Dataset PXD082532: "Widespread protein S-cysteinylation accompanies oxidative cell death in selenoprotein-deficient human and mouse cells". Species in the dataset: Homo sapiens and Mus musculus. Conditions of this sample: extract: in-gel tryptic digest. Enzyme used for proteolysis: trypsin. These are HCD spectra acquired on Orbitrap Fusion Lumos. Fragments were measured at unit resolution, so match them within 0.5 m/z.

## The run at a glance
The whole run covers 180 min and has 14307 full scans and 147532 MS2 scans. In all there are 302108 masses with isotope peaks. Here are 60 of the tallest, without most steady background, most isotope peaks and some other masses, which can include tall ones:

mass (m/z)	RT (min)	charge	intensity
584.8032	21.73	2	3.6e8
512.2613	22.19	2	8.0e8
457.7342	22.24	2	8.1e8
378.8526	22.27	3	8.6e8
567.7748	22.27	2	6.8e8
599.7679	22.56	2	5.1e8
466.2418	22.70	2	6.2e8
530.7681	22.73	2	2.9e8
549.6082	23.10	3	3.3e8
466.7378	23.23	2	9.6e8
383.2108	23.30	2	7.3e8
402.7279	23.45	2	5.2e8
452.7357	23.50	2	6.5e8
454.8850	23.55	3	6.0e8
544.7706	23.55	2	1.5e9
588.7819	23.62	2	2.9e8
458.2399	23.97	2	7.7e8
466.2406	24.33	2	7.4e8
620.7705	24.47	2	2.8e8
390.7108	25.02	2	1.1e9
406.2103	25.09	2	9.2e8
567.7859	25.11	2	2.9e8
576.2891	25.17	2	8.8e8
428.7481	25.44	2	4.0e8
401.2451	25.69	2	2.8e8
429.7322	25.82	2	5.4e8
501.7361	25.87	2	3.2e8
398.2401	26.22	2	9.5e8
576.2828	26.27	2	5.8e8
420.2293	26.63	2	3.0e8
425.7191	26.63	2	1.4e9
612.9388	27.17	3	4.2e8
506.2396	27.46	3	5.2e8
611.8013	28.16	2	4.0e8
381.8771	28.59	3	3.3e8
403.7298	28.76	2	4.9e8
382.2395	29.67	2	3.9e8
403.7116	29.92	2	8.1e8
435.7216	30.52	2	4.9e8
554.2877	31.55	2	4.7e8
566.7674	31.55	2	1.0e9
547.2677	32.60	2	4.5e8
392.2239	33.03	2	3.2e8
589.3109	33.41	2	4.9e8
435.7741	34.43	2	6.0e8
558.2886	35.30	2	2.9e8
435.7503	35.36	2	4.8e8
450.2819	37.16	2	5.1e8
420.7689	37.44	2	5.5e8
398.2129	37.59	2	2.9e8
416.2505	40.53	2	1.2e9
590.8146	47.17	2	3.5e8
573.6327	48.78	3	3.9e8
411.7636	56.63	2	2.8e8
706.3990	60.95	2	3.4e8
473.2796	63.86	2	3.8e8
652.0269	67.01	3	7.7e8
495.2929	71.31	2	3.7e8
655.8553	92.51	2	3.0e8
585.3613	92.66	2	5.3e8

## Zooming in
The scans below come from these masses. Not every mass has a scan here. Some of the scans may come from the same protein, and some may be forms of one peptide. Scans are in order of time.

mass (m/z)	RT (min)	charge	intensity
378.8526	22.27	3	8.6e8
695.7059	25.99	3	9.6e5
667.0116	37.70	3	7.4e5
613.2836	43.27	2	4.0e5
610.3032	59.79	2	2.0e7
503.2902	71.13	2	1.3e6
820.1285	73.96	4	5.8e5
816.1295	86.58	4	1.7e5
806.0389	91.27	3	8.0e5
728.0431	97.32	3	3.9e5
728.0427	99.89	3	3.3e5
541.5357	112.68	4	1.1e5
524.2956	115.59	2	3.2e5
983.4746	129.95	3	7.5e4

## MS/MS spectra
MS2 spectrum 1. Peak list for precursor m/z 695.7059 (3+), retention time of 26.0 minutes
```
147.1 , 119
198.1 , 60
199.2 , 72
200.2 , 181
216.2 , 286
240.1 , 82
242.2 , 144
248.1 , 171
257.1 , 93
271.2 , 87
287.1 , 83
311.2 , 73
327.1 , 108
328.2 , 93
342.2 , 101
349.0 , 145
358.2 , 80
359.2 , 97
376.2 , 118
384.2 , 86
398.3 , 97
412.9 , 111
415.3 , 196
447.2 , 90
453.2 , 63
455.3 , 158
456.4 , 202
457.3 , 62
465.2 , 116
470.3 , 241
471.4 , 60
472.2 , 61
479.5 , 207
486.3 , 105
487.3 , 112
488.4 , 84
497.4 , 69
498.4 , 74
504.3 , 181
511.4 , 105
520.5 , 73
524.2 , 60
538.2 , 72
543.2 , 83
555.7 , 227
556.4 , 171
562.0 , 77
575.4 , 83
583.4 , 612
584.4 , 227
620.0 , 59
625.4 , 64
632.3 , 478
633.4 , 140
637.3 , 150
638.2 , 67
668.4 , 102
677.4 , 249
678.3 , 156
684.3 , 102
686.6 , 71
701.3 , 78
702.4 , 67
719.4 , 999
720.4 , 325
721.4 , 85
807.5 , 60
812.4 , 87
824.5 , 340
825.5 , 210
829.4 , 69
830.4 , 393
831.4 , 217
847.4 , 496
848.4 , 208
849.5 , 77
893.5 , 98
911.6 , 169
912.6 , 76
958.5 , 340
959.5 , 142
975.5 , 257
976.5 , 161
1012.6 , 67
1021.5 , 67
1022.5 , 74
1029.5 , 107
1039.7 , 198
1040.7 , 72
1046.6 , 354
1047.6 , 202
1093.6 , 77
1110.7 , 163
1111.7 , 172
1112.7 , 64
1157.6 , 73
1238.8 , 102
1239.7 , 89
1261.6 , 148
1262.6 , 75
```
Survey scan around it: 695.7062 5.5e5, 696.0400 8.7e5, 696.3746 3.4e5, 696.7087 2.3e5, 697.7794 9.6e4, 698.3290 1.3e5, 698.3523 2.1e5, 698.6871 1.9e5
Best hit: KAAAQLLQSQAQQSGAQQTK (prob. 0.99)
Fragment assignments: 147.1 [y_1], 200.2 [b_2], 248.1 [y_2], 271.2 [b_3], 342.2 [b_4], 349.0 [b_7++], 358.2 [y_3-H2O], 359.2 [y_3-NH3], 376.2 [y_3], 412.9 [b_8++], 453.2 [b_5-NH3], 456.4 [b_9++], 470.3 [b_5], 471.4 [b_5 isotope], 486.3 [y_4-H2O], 487.3 [y_4-NH3], 504.3 [y_4], 511.4 [b_10-H2O++], 520.5 [b_10++], 575.4 [y_5], 583.4 [b_6], 584.4 [b_6 isotope], 620.0 [b_12++], 632.3 [y_6], 633.4 [y_6 isotope], 668.4 [a_7], 686.6 [y_13-H2O++], 701.3 [y_7-H2O], 719.4 [y_7], 720.4 [y_7 isotope], 807.5 [b_8-NH3], 824.5 [b_8], 825.5 [b_8 isotope], 829.4 [y_8-H2O], 830.4 [y_8-NH3], 831.4 [y_8-NH3 isotope], 847.4 [y_8], 848.4 [y_8 isotope], 893.5 [b_9-H2O], 911.6 [b_9], 912.6 [b_9 isotope], 958.5 [y_9-NH3], 959.5 [y_9-NH3 isotope], 975.5 [y_9], 976.5 [y_9 isotope], 1021.5 [b_10-H2O], 1029.5 [y_10-NH3], 1039.7 [b_10], 1040.7 [b_10 isotope], 1046.6 [y_10], 1047.6 [y_10 isotope], 1093.6 [b_11-NH3], 1110.7 [b_11], 1157.6 [y_11-NH3], 1238.8 [b_12], 1239.7 [b_12 isotope], 1261.6 [y_12], 1262.6 [y_12 isotope]

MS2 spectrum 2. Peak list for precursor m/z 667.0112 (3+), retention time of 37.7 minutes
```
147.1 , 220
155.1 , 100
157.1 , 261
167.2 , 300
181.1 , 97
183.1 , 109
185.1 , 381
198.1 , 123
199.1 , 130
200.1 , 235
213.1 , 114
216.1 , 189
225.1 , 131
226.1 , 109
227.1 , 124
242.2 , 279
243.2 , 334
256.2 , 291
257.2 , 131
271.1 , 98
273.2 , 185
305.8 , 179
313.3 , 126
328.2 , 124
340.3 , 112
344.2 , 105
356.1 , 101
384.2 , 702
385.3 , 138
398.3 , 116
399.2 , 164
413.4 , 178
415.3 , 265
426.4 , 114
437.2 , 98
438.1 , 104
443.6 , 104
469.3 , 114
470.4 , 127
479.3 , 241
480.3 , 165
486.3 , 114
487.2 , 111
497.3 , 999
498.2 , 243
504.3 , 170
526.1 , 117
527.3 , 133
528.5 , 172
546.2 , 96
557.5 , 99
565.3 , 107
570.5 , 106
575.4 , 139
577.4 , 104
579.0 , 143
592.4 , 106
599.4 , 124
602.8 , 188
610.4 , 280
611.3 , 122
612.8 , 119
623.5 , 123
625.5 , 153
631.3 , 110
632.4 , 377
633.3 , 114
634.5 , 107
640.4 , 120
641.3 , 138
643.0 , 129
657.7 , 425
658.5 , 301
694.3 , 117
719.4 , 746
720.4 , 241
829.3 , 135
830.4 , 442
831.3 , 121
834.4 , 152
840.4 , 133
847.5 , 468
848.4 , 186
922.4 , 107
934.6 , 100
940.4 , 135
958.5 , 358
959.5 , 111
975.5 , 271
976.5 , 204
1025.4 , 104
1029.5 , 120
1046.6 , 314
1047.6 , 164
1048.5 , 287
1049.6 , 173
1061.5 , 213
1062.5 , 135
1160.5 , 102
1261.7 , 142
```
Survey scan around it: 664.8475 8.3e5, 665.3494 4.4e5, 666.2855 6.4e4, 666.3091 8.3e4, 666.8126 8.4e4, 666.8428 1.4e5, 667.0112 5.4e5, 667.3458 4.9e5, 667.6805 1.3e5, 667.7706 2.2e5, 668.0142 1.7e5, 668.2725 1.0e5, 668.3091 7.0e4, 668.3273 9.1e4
Compared with scan 1, the neutral mass is about 86.08 Da lighter. Shared peaks include that scan's y_4, y_5, y_6, y_7, y_8, y_9, y_10 and y_12. Shifted by that mass: scan 1's b_3 to 185.1 (b_2 here), b_4 to 256.2 (b_3 here), b_5 to 384.2 (b_4 here), b_6 to 497.3 (b_5 here).
Best hit: [Acetyl]-AAAQLLQSQAQQSGAQQTK (prob. 0.85) / anything else (prob. 0.15)
Fragment assignments: 147.1 [y_1], 167.2 [b_2-H2O], 185.1 [b_2], 256.2 [b_3], 384.2 [b_4], 385.3 [b_4 isotope], 479.3 [b_5-H2O or y_9-H2O++], 486.3 [y_4-H2O], 497.3 [b_5], 498.2 [b_5 isotope], 504.3 [y_4], 575.4 [y_5], 592.4 [b_6-H2O], 610.4 [b_6], 611.3 [b_6 isotope], 631.3 [y_12++], 632.4 [y_6], 633.3 [y_6 isotope], 719.4 [y_7], 830.4 [y_8-NH3], 831.3 [y_8-NH3 isotope], 847.5 [y_8], 848.4 [y_8 isotope], 975.5 [y_9], 976.5 [y_9 isotope], 1046.6 [y_10], 1047.6 [y_10 isotope], 1261.7 [y_12]

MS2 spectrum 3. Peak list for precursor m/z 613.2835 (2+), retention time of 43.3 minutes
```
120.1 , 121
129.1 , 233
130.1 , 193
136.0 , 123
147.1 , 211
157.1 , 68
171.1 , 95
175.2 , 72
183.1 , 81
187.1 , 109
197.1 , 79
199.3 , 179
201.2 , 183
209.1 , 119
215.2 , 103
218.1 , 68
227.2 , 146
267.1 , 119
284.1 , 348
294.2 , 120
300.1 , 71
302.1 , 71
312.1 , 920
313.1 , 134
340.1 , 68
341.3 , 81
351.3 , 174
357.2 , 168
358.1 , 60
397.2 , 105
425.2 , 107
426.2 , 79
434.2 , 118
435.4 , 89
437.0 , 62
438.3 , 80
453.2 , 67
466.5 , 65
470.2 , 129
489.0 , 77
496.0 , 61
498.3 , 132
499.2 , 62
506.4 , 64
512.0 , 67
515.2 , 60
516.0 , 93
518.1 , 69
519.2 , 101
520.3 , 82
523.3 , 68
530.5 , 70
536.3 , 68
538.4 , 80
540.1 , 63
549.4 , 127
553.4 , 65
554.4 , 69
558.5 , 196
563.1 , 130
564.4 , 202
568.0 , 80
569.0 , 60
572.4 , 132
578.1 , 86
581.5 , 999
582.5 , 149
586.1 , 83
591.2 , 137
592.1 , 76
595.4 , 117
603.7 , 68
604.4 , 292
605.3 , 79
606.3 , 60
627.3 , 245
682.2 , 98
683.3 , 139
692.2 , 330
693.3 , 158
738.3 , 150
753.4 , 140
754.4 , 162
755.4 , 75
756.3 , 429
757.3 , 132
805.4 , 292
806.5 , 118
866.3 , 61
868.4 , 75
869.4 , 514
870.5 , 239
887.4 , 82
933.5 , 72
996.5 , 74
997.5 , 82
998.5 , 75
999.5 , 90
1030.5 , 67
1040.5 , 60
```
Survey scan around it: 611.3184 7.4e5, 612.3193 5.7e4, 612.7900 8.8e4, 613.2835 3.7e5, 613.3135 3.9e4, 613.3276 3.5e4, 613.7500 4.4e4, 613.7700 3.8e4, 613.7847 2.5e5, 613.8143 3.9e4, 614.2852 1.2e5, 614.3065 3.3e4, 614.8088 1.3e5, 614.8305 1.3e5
Best hit: C[Nethylmaleimide]KLEEM[Oxidation]GFK (prob. 0.99)
Fragment assignments: 120.1 [immonium F], 129.1 [y_1-H2O], 147.1 [y_1], 201.2 [a_1], 294.2 [y_2], 340.1 [b_2-NH3], 351.3 [y_3], 357.2 [b_2], 453.2 [b_3-NH3], 470.2 [b_3], 498.3 [y_4], 604.4 [precursor-H2O++], 627.3 [y_5], 738.3 [y_6-H2O], 756.3 [y_6], 757.3 [y_6 isotope], 869.4 [y_7], 870.5 [y_7 isotope], 997.5 [y_8]

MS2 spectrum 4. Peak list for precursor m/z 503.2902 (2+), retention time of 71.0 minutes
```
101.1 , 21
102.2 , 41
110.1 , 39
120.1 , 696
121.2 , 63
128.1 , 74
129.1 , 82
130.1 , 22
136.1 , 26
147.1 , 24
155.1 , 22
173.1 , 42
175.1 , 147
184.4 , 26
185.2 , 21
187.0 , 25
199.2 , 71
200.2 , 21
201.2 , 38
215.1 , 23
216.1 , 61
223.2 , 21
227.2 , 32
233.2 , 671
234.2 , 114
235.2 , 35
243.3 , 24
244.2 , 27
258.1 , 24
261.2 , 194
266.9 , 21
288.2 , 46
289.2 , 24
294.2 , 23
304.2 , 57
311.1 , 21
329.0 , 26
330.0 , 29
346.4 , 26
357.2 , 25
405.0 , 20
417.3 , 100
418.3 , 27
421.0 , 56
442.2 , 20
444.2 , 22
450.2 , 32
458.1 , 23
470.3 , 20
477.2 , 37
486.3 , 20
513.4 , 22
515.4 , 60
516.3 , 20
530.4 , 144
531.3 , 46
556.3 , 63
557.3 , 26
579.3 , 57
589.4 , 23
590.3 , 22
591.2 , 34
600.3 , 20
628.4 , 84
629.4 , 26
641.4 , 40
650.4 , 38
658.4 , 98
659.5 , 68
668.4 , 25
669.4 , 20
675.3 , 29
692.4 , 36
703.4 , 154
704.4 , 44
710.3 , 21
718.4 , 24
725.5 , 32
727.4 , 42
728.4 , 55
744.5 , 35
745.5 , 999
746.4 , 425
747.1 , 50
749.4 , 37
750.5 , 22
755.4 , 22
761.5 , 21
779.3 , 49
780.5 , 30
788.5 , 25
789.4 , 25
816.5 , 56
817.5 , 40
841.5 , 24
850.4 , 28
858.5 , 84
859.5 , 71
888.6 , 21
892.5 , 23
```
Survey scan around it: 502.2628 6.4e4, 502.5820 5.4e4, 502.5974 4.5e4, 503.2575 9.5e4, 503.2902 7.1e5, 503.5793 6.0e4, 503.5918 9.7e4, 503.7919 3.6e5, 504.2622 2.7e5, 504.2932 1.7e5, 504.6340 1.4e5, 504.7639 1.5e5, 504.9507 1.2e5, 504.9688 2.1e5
Best hit: FLSQLLER (prob. 0.99)
Fragment assignments: 175.1 [y_1], 233.2 [a_2], 243.3 [b_2-H2O], 261.2 [b_2], 304.2 [y_2], 417.3 [y_3], 418.3 [y_3 isotope], 513.4 [y_4-NH3], 530.4 [y_4], 531.3 [y_4 isotope], 589.4 [b_5], 641.4 [y_5-NH3], 658.4 [y_5], 727.4 [y_6-H2O], 745.5 [y_6], 746.4 [y_6 isotope], 841.5 [y_7-NH3], 858.5 [y_7]

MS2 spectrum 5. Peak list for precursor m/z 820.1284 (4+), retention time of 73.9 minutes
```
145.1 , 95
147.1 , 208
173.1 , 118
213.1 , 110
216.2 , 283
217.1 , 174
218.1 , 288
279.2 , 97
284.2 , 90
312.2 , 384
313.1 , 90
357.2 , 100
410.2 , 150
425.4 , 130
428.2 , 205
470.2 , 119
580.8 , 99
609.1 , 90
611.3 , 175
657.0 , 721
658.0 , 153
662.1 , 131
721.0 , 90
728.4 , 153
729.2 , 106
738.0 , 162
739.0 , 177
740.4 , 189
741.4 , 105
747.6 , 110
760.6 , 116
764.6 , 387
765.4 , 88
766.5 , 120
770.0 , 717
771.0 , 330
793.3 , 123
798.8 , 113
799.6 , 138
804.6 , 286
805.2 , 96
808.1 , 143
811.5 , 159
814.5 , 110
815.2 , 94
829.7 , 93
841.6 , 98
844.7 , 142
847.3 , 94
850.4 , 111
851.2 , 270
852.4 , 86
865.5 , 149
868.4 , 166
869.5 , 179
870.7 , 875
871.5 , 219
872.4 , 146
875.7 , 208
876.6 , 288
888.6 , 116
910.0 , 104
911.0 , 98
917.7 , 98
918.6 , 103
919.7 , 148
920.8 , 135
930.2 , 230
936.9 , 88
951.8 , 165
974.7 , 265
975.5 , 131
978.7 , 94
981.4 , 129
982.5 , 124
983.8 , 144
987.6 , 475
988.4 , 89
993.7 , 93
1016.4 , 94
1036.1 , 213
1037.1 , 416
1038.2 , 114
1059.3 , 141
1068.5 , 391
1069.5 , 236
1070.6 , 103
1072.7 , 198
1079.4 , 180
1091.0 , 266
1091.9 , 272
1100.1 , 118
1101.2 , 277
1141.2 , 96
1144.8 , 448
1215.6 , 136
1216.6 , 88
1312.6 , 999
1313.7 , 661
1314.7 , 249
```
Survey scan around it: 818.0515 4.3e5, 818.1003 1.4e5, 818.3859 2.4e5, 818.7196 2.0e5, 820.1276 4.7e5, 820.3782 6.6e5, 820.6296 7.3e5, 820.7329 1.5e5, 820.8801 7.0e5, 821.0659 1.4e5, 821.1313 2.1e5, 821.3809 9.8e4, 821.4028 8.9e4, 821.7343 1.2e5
Against scan 3, this peptide measures about 2051.93 Da heavier. Recurring here: scan 3's b_2, b_3 and y_1.
Best hit: C[Nethylmaleimide]KLEEM[Oxidation]GFKDTDPDSKPFSLQETYEAK (prob. 0.99)
Fragment assignments: 147.1 [y_1], 218.1 [y_2], 357.2 [b_2], 470.2 [b_3], 611.3 [y_5], 657.0 [y_11++], 728.4 [b_5], 740.4 [y_6], 741.4 [y_6 isotope], 764.6 [y_13++], 770.0 [b_12++], 868.4 [y_7], 870.7 [y_15++], 974.7 [b_16-H2O++ or y_25+++], 978.7 [y_17++], 981.4 [y_8], 1036.1 [y_18++], 1068.5 [y_9], 1069.5 [y_9 isotope], 1079.4 [b_8], 1100.1 [y_19++], 1215.6 [y_10], 1216.6 [y_10 isotope], 1312.6 [y_11], 1313.7 [y_11 isotope]

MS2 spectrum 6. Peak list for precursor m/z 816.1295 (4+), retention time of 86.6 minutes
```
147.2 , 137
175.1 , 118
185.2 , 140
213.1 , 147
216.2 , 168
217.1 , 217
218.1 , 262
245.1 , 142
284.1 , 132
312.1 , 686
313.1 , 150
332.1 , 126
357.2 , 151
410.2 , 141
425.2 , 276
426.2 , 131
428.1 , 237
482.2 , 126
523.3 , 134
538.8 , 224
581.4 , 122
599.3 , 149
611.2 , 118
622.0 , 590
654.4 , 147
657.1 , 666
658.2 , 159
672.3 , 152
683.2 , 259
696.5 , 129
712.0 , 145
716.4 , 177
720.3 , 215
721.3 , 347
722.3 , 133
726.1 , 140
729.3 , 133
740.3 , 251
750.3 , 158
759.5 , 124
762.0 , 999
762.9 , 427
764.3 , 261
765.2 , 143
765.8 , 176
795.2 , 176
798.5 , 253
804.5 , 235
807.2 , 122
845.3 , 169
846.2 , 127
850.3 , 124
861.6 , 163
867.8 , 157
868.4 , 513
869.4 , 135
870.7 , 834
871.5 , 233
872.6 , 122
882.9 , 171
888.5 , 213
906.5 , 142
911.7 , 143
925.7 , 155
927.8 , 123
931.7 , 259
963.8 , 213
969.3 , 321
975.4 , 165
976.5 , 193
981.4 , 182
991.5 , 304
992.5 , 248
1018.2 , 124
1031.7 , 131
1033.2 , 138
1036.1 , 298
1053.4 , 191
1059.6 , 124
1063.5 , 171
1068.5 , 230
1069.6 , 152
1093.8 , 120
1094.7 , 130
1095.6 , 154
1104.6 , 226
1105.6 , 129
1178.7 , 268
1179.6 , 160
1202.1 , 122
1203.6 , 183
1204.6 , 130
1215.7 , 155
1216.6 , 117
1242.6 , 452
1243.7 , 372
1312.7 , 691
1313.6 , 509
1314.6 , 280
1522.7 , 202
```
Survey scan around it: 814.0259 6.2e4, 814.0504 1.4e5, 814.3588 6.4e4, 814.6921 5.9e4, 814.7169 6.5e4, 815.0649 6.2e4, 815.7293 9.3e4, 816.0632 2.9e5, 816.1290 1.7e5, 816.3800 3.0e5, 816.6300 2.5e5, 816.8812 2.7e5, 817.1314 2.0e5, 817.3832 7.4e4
Relative to scan 5, the neutral mass is about 16.00 Da lighter. The peaks in common include scan 5's y_8, y_9, y_10, y_11, y_11++, y_13++, y_15++ and y_18++. Shifted by that mass, divided by the ion's charge: that scan's b_8 to 1063.5, b_12++ to 762.0.
Best hit: C[Nethylmaleimide]KLEEMGFKDTDPDSKPFSLQETYEAK (prob. 0.99)
Fragment assignments: 147.2 [y_1], 218.1 [y_2], 357.2 [b_2], 599.3 [b_4], 611.2 [y_5], 657.1 [y_11++], 721.3 [y_12++], 740.3 [y_6], 762.0 [b_12++], 764.3 [y_13++], 867.8 [b_14++], 868.4 [y_7], 869.4 [y_7 isotope], 870.7 [y_15++], 911.7 [b_15++], 931.7 [y_24+++], 969.3 [y_25+++], 975.4 [b_16++], 981.4 [y_8], 1036.1 [y_18++], 1063.5 [b_8], 1068.5 [y_9], 1069.6 [y_9 isotope], 1202.1 [y_21++], 1215.7 [y_10], 1216.6 [y_10 isotope], 1312.7 [y_11], 1313.6 [y_11 isotope], 1522.7 [b_12 or b_25++]

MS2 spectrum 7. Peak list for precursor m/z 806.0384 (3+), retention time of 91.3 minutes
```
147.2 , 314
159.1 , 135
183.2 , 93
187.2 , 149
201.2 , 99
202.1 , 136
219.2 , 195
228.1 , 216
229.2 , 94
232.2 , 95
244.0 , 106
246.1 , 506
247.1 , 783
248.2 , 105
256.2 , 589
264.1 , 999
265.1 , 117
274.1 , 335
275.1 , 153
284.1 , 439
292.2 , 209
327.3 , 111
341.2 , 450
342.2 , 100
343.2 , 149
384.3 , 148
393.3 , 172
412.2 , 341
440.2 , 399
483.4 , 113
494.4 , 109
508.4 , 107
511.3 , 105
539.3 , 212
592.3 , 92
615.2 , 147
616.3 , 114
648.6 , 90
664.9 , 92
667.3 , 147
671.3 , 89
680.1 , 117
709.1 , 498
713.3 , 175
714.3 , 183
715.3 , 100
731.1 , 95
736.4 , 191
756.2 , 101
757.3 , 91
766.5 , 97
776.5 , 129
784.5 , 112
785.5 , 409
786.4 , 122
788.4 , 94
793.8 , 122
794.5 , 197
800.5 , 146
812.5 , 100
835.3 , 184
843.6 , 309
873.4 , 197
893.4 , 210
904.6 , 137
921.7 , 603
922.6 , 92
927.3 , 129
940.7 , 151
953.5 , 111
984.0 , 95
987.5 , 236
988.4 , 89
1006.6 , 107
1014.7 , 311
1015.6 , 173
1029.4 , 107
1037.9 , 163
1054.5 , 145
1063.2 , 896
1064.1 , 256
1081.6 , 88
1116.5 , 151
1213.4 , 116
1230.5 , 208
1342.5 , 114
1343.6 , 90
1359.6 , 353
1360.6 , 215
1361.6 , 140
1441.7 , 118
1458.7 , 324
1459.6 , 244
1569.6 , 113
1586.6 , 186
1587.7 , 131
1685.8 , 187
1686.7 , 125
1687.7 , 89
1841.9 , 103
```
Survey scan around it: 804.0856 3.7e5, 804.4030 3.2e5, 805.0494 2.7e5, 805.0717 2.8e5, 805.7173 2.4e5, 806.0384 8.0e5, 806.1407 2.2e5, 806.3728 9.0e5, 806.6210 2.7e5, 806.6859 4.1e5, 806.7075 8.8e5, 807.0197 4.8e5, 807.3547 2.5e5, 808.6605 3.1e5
Best hit: QYPWGVVQVENENHC[Nethylmaleimide]DFVK (prob. 0.99)
Fragment assignments: 147.2 [y_1], 159.1 [immonium W], 246.1 [y_2], 264.1 [a_2], 274.1 [b_2-H2O], 292.2 [b_2], 393.3 [y_3], 494.4 [y_7++], 508.4 [y_4], 709.1 [y_17+++], 713.3 [b_6-H2O], 714.3 [b_6-NH3], 715.3 [b_6-NH3 isotope], 736.4 [y_5], 793.8 [y_12++], 812.5 [b_7-H2O], 843.6 [y_13++], 873.4 [y_6], 921.7 [y_15++], 987.5 [y_7], 988.4 [y_7 isotope], 1014.7 [y_16++], 1063.2 [y_17++], 1116.5 [y_8], 1230.5 [y_9], 1342.5 [y_10-NH3], 1343.6 [y_10-NH3 isotope], 1359.6 [y_10], 1360.6 [y_10 isotope], 1441.7 [y_11-NH3], 1458.7 [y_11], 1459.6 [y_11 isotope], 1586.6 [y_12], 1587.7 [y_12 isotope], 1685.8 [y_13], 1686.7 [y_13 isotope], 1841.9 [y_15]

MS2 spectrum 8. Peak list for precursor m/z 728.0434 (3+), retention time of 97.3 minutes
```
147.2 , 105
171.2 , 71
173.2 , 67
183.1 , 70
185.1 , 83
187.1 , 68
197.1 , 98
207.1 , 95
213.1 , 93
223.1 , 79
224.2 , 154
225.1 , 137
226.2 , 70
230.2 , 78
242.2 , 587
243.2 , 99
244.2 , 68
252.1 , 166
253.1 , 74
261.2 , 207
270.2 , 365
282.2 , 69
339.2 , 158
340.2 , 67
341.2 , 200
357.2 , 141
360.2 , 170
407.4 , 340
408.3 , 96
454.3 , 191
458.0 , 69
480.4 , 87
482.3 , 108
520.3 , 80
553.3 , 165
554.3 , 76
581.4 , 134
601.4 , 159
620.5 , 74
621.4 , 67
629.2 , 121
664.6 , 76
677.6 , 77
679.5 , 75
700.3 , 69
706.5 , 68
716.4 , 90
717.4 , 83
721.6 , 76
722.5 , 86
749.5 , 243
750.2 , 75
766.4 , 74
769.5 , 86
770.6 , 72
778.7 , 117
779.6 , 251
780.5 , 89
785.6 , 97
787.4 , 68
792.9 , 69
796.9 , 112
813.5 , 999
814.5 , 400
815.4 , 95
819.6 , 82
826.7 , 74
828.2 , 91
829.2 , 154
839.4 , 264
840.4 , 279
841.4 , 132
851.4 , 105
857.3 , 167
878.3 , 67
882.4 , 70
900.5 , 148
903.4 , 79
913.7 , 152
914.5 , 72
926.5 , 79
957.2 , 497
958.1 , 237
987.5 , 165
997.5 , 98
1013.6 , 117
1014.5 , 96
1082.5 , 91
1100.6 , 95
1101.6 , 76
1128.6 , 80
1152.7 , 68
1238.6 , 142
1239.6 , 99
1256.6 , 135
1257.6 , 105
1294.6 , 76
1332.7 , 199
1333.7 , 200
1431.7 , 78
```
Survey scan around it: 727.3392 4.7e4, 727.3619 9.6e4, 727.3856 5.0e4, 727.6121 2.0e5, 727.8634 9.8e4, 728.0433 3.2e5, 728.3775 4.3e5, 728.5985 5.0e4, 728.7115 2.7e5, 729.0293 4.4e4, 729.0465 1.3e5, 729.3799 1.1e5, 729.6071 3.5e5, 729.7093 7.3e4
Best hit: [Acetyl]-NLSLSGHVGFDSLPDQLVNK (prob. 0.75) / anything else (prob. 0.25)
Fragment assignments: 147.2 [y_1], 242.2 [a_2], 252.1 [b_2-H2O], 261.2 [y_2], 270.2 [b_2], 339.2 [b_3-H2O], 357.2 [b_3], 360.2 [y_3], 407.4 [y_7++], 454.3 [b_9++], 601.4 [y_5], 716.4 [y_6], 813.5 [y_7], 814.5 [y_7 isotope], 857.3 [y_16++], 913.7 [y_17++], 926.5 [y_8], 957.2 [y_18++], 1013.6 [y_9], 1128.6 [y_10], 1256.6 [b_12], 1257.6 [b_12 isotope], 1332.7 [y_12], 1333.7 [y_12 isotope], 1431.7 [y_13]

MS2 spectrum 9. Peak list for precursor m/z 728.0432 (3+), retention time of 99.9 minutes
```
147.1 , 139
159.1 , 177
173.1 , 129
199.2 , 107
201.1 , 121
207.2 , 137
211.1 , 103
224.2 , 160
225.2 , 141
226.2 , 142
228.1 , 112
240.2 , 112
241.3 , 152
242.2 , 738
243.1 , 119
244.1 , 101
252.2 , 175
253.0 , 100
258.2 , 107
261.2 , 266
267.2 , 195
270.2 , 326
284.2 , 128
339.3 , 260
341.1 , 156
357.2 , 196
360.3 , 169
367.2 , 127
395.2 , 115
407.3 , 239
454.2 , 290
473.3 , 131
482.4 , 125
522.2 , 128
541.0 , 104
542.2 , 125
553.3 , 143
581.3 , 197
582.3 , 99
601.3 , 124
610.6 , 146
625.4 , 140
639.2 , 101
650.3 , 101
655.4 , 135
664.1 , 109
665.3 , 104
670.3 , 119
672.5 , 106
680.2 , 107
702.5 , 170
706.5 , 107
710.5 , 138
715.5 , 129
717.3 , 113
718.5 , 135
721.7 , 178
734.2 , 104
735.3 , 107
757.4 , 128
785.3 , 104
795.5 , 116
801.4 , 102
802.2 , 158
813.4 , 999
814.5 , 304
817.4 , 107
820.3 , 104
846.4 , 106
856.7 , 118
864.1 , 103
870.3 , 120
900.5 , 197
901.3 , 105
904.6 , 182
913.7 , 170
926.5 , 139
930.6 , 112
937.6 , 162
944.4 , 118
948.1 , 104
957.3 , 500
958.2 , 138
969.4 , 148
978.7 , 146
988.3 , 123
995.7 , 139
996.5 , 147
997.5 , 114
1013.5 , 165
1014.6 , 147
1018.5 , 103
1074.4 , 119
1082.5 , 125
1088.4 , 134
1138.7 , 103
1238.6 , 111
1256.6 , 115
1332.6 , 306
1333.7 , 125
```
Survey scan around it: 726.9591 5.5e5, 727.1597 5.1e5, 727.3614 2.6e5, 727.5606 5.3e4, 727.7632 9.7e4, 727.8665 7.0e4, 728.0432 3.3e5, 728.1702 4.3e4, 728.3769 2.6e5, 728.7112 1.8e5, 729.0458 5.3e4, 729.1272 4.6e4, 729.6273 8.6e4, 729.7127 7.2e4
Best hit: [Acetyl]-NLSLSGHVGFDSLPDQLVNK (prob. 0.85) / anything else (prob. 0.15)
Fragment assignments: 147.1 [y_1], 242.2 [a_2], 261.2 [y_2], 270.2 [b_2], 357.2 [b_3], 360.3 [y_3], 454.2 [b_9++], 473.3 [y_4], 601.3 [y_5], 813.4 [y_7], 814.5 [y_7 isotope], 913.7 [y_17++], 926.5 [y_8], 957.3 [y_18++], 996.5 [y_9-NH3], 997.5 [y_9-NH3 isotope], 1013.5 [y_9], 1018.5 [b_19++], 1238.6 [b_12-H2O], 1256.6 [b_12], 1332.6 [y_12], 1333.7 [y_12 isotope]

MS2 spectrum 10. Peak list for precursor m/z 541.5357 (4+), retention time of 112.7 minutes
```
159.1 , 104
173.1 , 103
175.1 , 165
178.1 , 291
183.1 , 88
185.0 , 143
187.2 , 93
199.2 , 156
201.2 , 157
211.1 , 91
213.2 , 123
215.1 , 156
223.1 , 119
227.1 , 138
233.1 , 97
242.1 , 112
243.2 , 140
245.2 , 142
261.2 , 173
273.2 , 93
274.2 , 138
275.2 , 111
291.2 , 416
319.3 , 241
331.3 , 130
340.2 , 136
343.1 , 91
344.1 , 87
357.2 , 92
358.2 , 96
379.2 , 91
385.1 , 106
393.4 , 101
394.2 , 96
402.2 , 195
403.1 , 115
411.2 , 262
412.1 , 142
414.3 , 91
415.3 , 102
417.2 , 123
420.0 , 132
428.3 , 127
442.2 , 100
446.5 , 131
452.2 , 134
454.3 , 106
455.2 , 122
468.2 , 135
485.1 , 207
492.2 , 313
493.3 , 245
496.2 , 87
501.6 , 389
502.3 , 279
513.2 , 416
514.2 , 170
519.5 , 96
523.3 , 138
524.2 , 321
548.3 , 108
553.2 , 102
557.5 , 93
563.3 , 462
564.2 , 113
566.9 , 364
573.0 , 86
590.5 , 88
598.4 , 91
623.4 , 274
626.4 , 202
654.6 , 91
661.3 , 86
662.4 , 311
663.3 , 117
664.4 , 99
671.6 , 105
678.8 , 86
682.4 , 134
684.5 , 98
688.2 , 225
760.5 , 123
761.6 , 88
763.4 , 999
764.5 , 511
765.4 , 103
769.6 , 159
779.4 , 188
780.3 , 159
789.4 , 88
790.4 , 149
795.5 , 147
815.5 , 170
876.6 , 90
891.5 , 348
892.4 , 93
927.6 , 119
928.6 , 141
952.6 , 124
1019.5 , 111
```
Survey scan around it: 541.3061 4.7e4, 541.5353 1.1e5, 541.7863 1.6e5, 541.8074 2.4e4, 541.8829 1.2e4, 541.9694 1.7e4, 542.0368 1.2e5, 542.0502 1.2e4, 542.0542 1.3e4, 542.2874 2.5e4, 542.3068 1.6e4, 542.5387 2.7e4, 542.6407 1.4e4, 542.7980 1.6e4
Best hit: [Acetyl]-QQDVIYELIQTELHHVR (prob. 0.90)
Fragment assignments: 175.1 [y_1], 274.2 [y_2], 411.2 [y_3], 414.3 [b_3], 513.2 [b_4], 514.2 [b_4 isotope], 548.3 [y_4], 566.9 [y_9++], 573.0 [b_9++], 623.4 [y_10++], 626.4 [b_5], 661.3 [y_5], 688.2 [y_11++], 769.6 [y_12++], 789.4 [b_6], 790.4 [y_6], 891.5 [y_7], 892.4 [y_7 isotope], 1019.5 [y_8]

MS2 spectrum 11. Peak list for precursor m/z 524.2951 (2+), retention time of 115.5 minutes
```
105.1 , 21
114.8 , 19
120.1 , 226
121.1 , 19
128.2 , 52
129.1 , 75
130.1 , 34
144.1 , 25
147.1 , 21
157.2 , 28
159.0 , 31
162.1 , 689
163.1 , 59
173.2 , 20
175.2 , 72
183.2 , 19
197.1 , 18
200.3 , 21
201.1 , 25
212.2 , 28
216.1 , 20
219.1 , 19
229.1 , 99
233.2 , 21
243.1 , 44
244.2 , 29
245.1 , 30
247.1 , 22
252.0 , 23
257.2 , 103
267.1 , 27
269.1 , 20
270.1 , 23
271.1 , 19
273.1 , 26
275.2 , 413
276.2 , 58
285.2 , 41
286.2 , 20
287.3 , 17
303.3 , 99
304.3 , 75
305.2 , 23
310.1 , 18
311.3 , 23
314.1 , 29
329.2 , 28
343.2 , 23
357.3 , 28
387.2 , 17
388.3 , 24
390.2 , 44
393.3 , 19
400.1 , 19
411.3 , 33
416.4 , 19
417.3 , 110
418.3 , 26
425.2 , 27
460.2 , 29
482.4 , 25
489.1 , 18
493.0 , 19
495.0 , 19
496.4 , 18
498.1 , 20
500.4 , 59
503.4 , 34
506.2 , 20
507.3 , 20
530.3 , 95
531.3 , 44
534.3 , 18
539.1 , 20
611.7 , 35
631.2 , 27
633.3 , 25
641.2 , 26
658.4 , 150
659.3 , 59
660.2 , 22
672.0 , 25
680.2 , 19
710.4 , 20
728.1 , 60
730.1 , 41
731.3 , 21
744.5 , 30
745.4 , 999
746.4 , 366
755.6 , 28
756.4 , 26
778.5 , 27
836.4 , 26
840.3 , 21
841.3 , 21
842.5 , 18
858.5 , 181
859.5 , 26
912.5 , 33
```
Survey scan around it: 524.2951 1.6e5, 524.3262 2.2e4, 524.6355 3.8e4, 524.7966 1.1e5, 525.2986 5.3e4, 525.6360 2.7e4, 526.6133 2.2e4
Compared with scan 4, the neutral mass is about 42.01 Da heavier. Recurring here: scan 4's y_1, y_3, y_4, y_5, y_6 and y_7. Moved by the same mass: scan 4's b_2 to 303.3.
Best hit: [Acetyl]-FLSQLLER (prob. 0.85) / anything else (prob. 0.15)
Fragment assignments: 120.1 [immonium F], 157.2 [y_1-H2O], 162.1 [a_1], 175.2 [y_1], 275.2 [a_2], 285.2 [b_2-H2O], 303.3 [b_2], 390.2 [b_3], 417.3 [y_3], 418.3 [y_3 isotope], 530.3 [y_4], 531.3 [y_4 isotope], 658.4 [y_5], 659.3 [y_5 isotope], 744.5 [b_6], 745.4 [y_6], 746.4 [y_6 isotope], 858.5 [y_7], 859.5 [y_7 isotope]

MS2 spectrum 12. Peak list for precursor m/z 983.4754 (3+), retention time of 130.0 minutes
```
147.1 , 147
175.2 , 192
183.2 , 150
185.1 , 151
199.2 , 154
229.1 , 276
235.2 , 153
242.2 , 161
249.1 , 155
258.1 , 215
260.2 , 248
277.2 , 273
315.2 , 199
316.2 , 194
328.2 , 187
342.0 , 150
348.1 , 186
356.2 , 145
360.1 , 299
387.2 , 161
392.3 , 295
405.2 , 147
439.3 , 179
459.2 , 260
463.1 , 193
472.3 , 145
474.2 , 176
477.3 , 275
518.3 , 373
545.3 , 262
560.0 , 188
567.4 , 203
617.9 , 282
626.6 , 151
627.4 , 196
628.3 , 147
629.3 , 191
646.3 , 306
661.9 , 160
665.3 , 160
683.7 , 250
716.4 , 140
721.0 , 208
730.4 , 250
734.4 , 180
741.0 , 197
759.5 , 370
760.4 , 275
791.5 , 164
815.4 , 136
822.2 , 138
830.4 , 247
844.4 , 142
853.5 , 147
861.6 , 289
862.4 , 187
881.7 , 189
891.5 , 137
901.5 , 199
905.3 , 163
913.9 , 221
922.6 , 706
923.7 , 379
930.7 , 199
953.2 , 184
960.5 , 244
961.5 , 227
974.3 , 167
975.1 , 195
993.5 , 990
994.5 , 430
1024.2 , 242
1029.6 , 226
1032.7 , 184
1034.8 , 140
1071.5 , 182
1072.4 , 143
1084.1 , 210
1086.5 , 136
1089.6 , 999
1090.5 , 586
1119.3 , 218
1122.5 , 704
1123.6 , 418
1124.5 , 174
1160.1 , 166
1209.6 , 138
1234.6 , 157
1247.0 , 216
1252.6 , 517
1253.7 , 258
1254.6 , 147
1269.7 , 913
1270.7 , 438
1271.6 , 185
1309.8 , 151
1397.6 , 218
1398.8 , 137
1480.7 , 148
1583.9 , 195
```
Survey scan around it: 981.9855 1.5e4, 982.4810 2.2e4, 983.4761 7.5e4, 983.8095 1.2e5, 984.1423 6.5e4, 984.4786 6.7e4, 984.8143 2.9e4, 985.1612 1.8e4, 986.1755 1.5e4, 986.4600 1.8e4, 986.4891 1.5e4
Best hit: no reliable match

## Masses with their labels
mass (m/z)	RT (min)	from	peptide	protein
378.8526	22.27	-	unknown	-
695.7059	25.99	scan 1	KAAAQLLQSQAQQSGAQQTK	SEPTIN11
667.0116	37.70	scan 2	[Acetyl]-AAAQLLQSQAQQSGAQQTK	SEPTIN11
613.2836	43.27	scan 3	C[Nethylmaleimide]KLEEM[Oxidation]GFK	SEPTIN11 (or a close relative)
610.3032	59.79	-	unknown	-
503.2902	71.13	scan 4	FLSQLLER	ARHGEF2
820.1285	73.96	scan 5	C[Nethylmaleimide]KLEEM[Oxidation]GFKDTDPDSKPFSLQETYEAK	SEPTIN11 (or a close relative)
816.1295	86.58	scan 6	C[Nethylmaleimide]KLEEMGFKDTDPDSKPFSLQETYEAK	SEPTIN11 (or a close relative)
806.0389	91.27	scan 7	QYPWGVVQVENENHC[Nethylmaleimide]DFVK	SEPTIN11 (or a close relative)
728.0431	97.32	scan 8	[Acetyl]-NLSLSGHVGFDSLPDQLVNK (uncertain)	SEPTIN11, if the peptide is right
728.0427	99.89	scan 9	[Acetyl]-NLSLSGHVGFDSLPDQLVNK	SEPTIN11
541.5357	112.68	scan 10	[Acetyl]-QQDVIYELIQTELHHVR	ARHGEF2
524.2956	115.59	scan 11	[Acetyl]-FLSQLLER	ARHGEF2
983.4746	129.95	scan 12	unknown	-

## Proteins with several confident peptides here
- Scans 1, 2, 3, 5, 6, 7 and 9: 6 peptides of Septin-11 (SEPTIN11, Q9NVA2, Homo sapiens). These scans cover residues 15-34, 254-272, 300-326 and 399-418 of its 429 residues. 3 of the peptides could also come from a close relative. Scan 8 may belong here too.
- Scans 4, 10 and 11: 2 peptides of Rho guanine nucleotide exchange factor 2 (ARHGEF2, Q92974, Homo sapiens). These scans cover residues 236-252 and 293-300 of its 986 residues.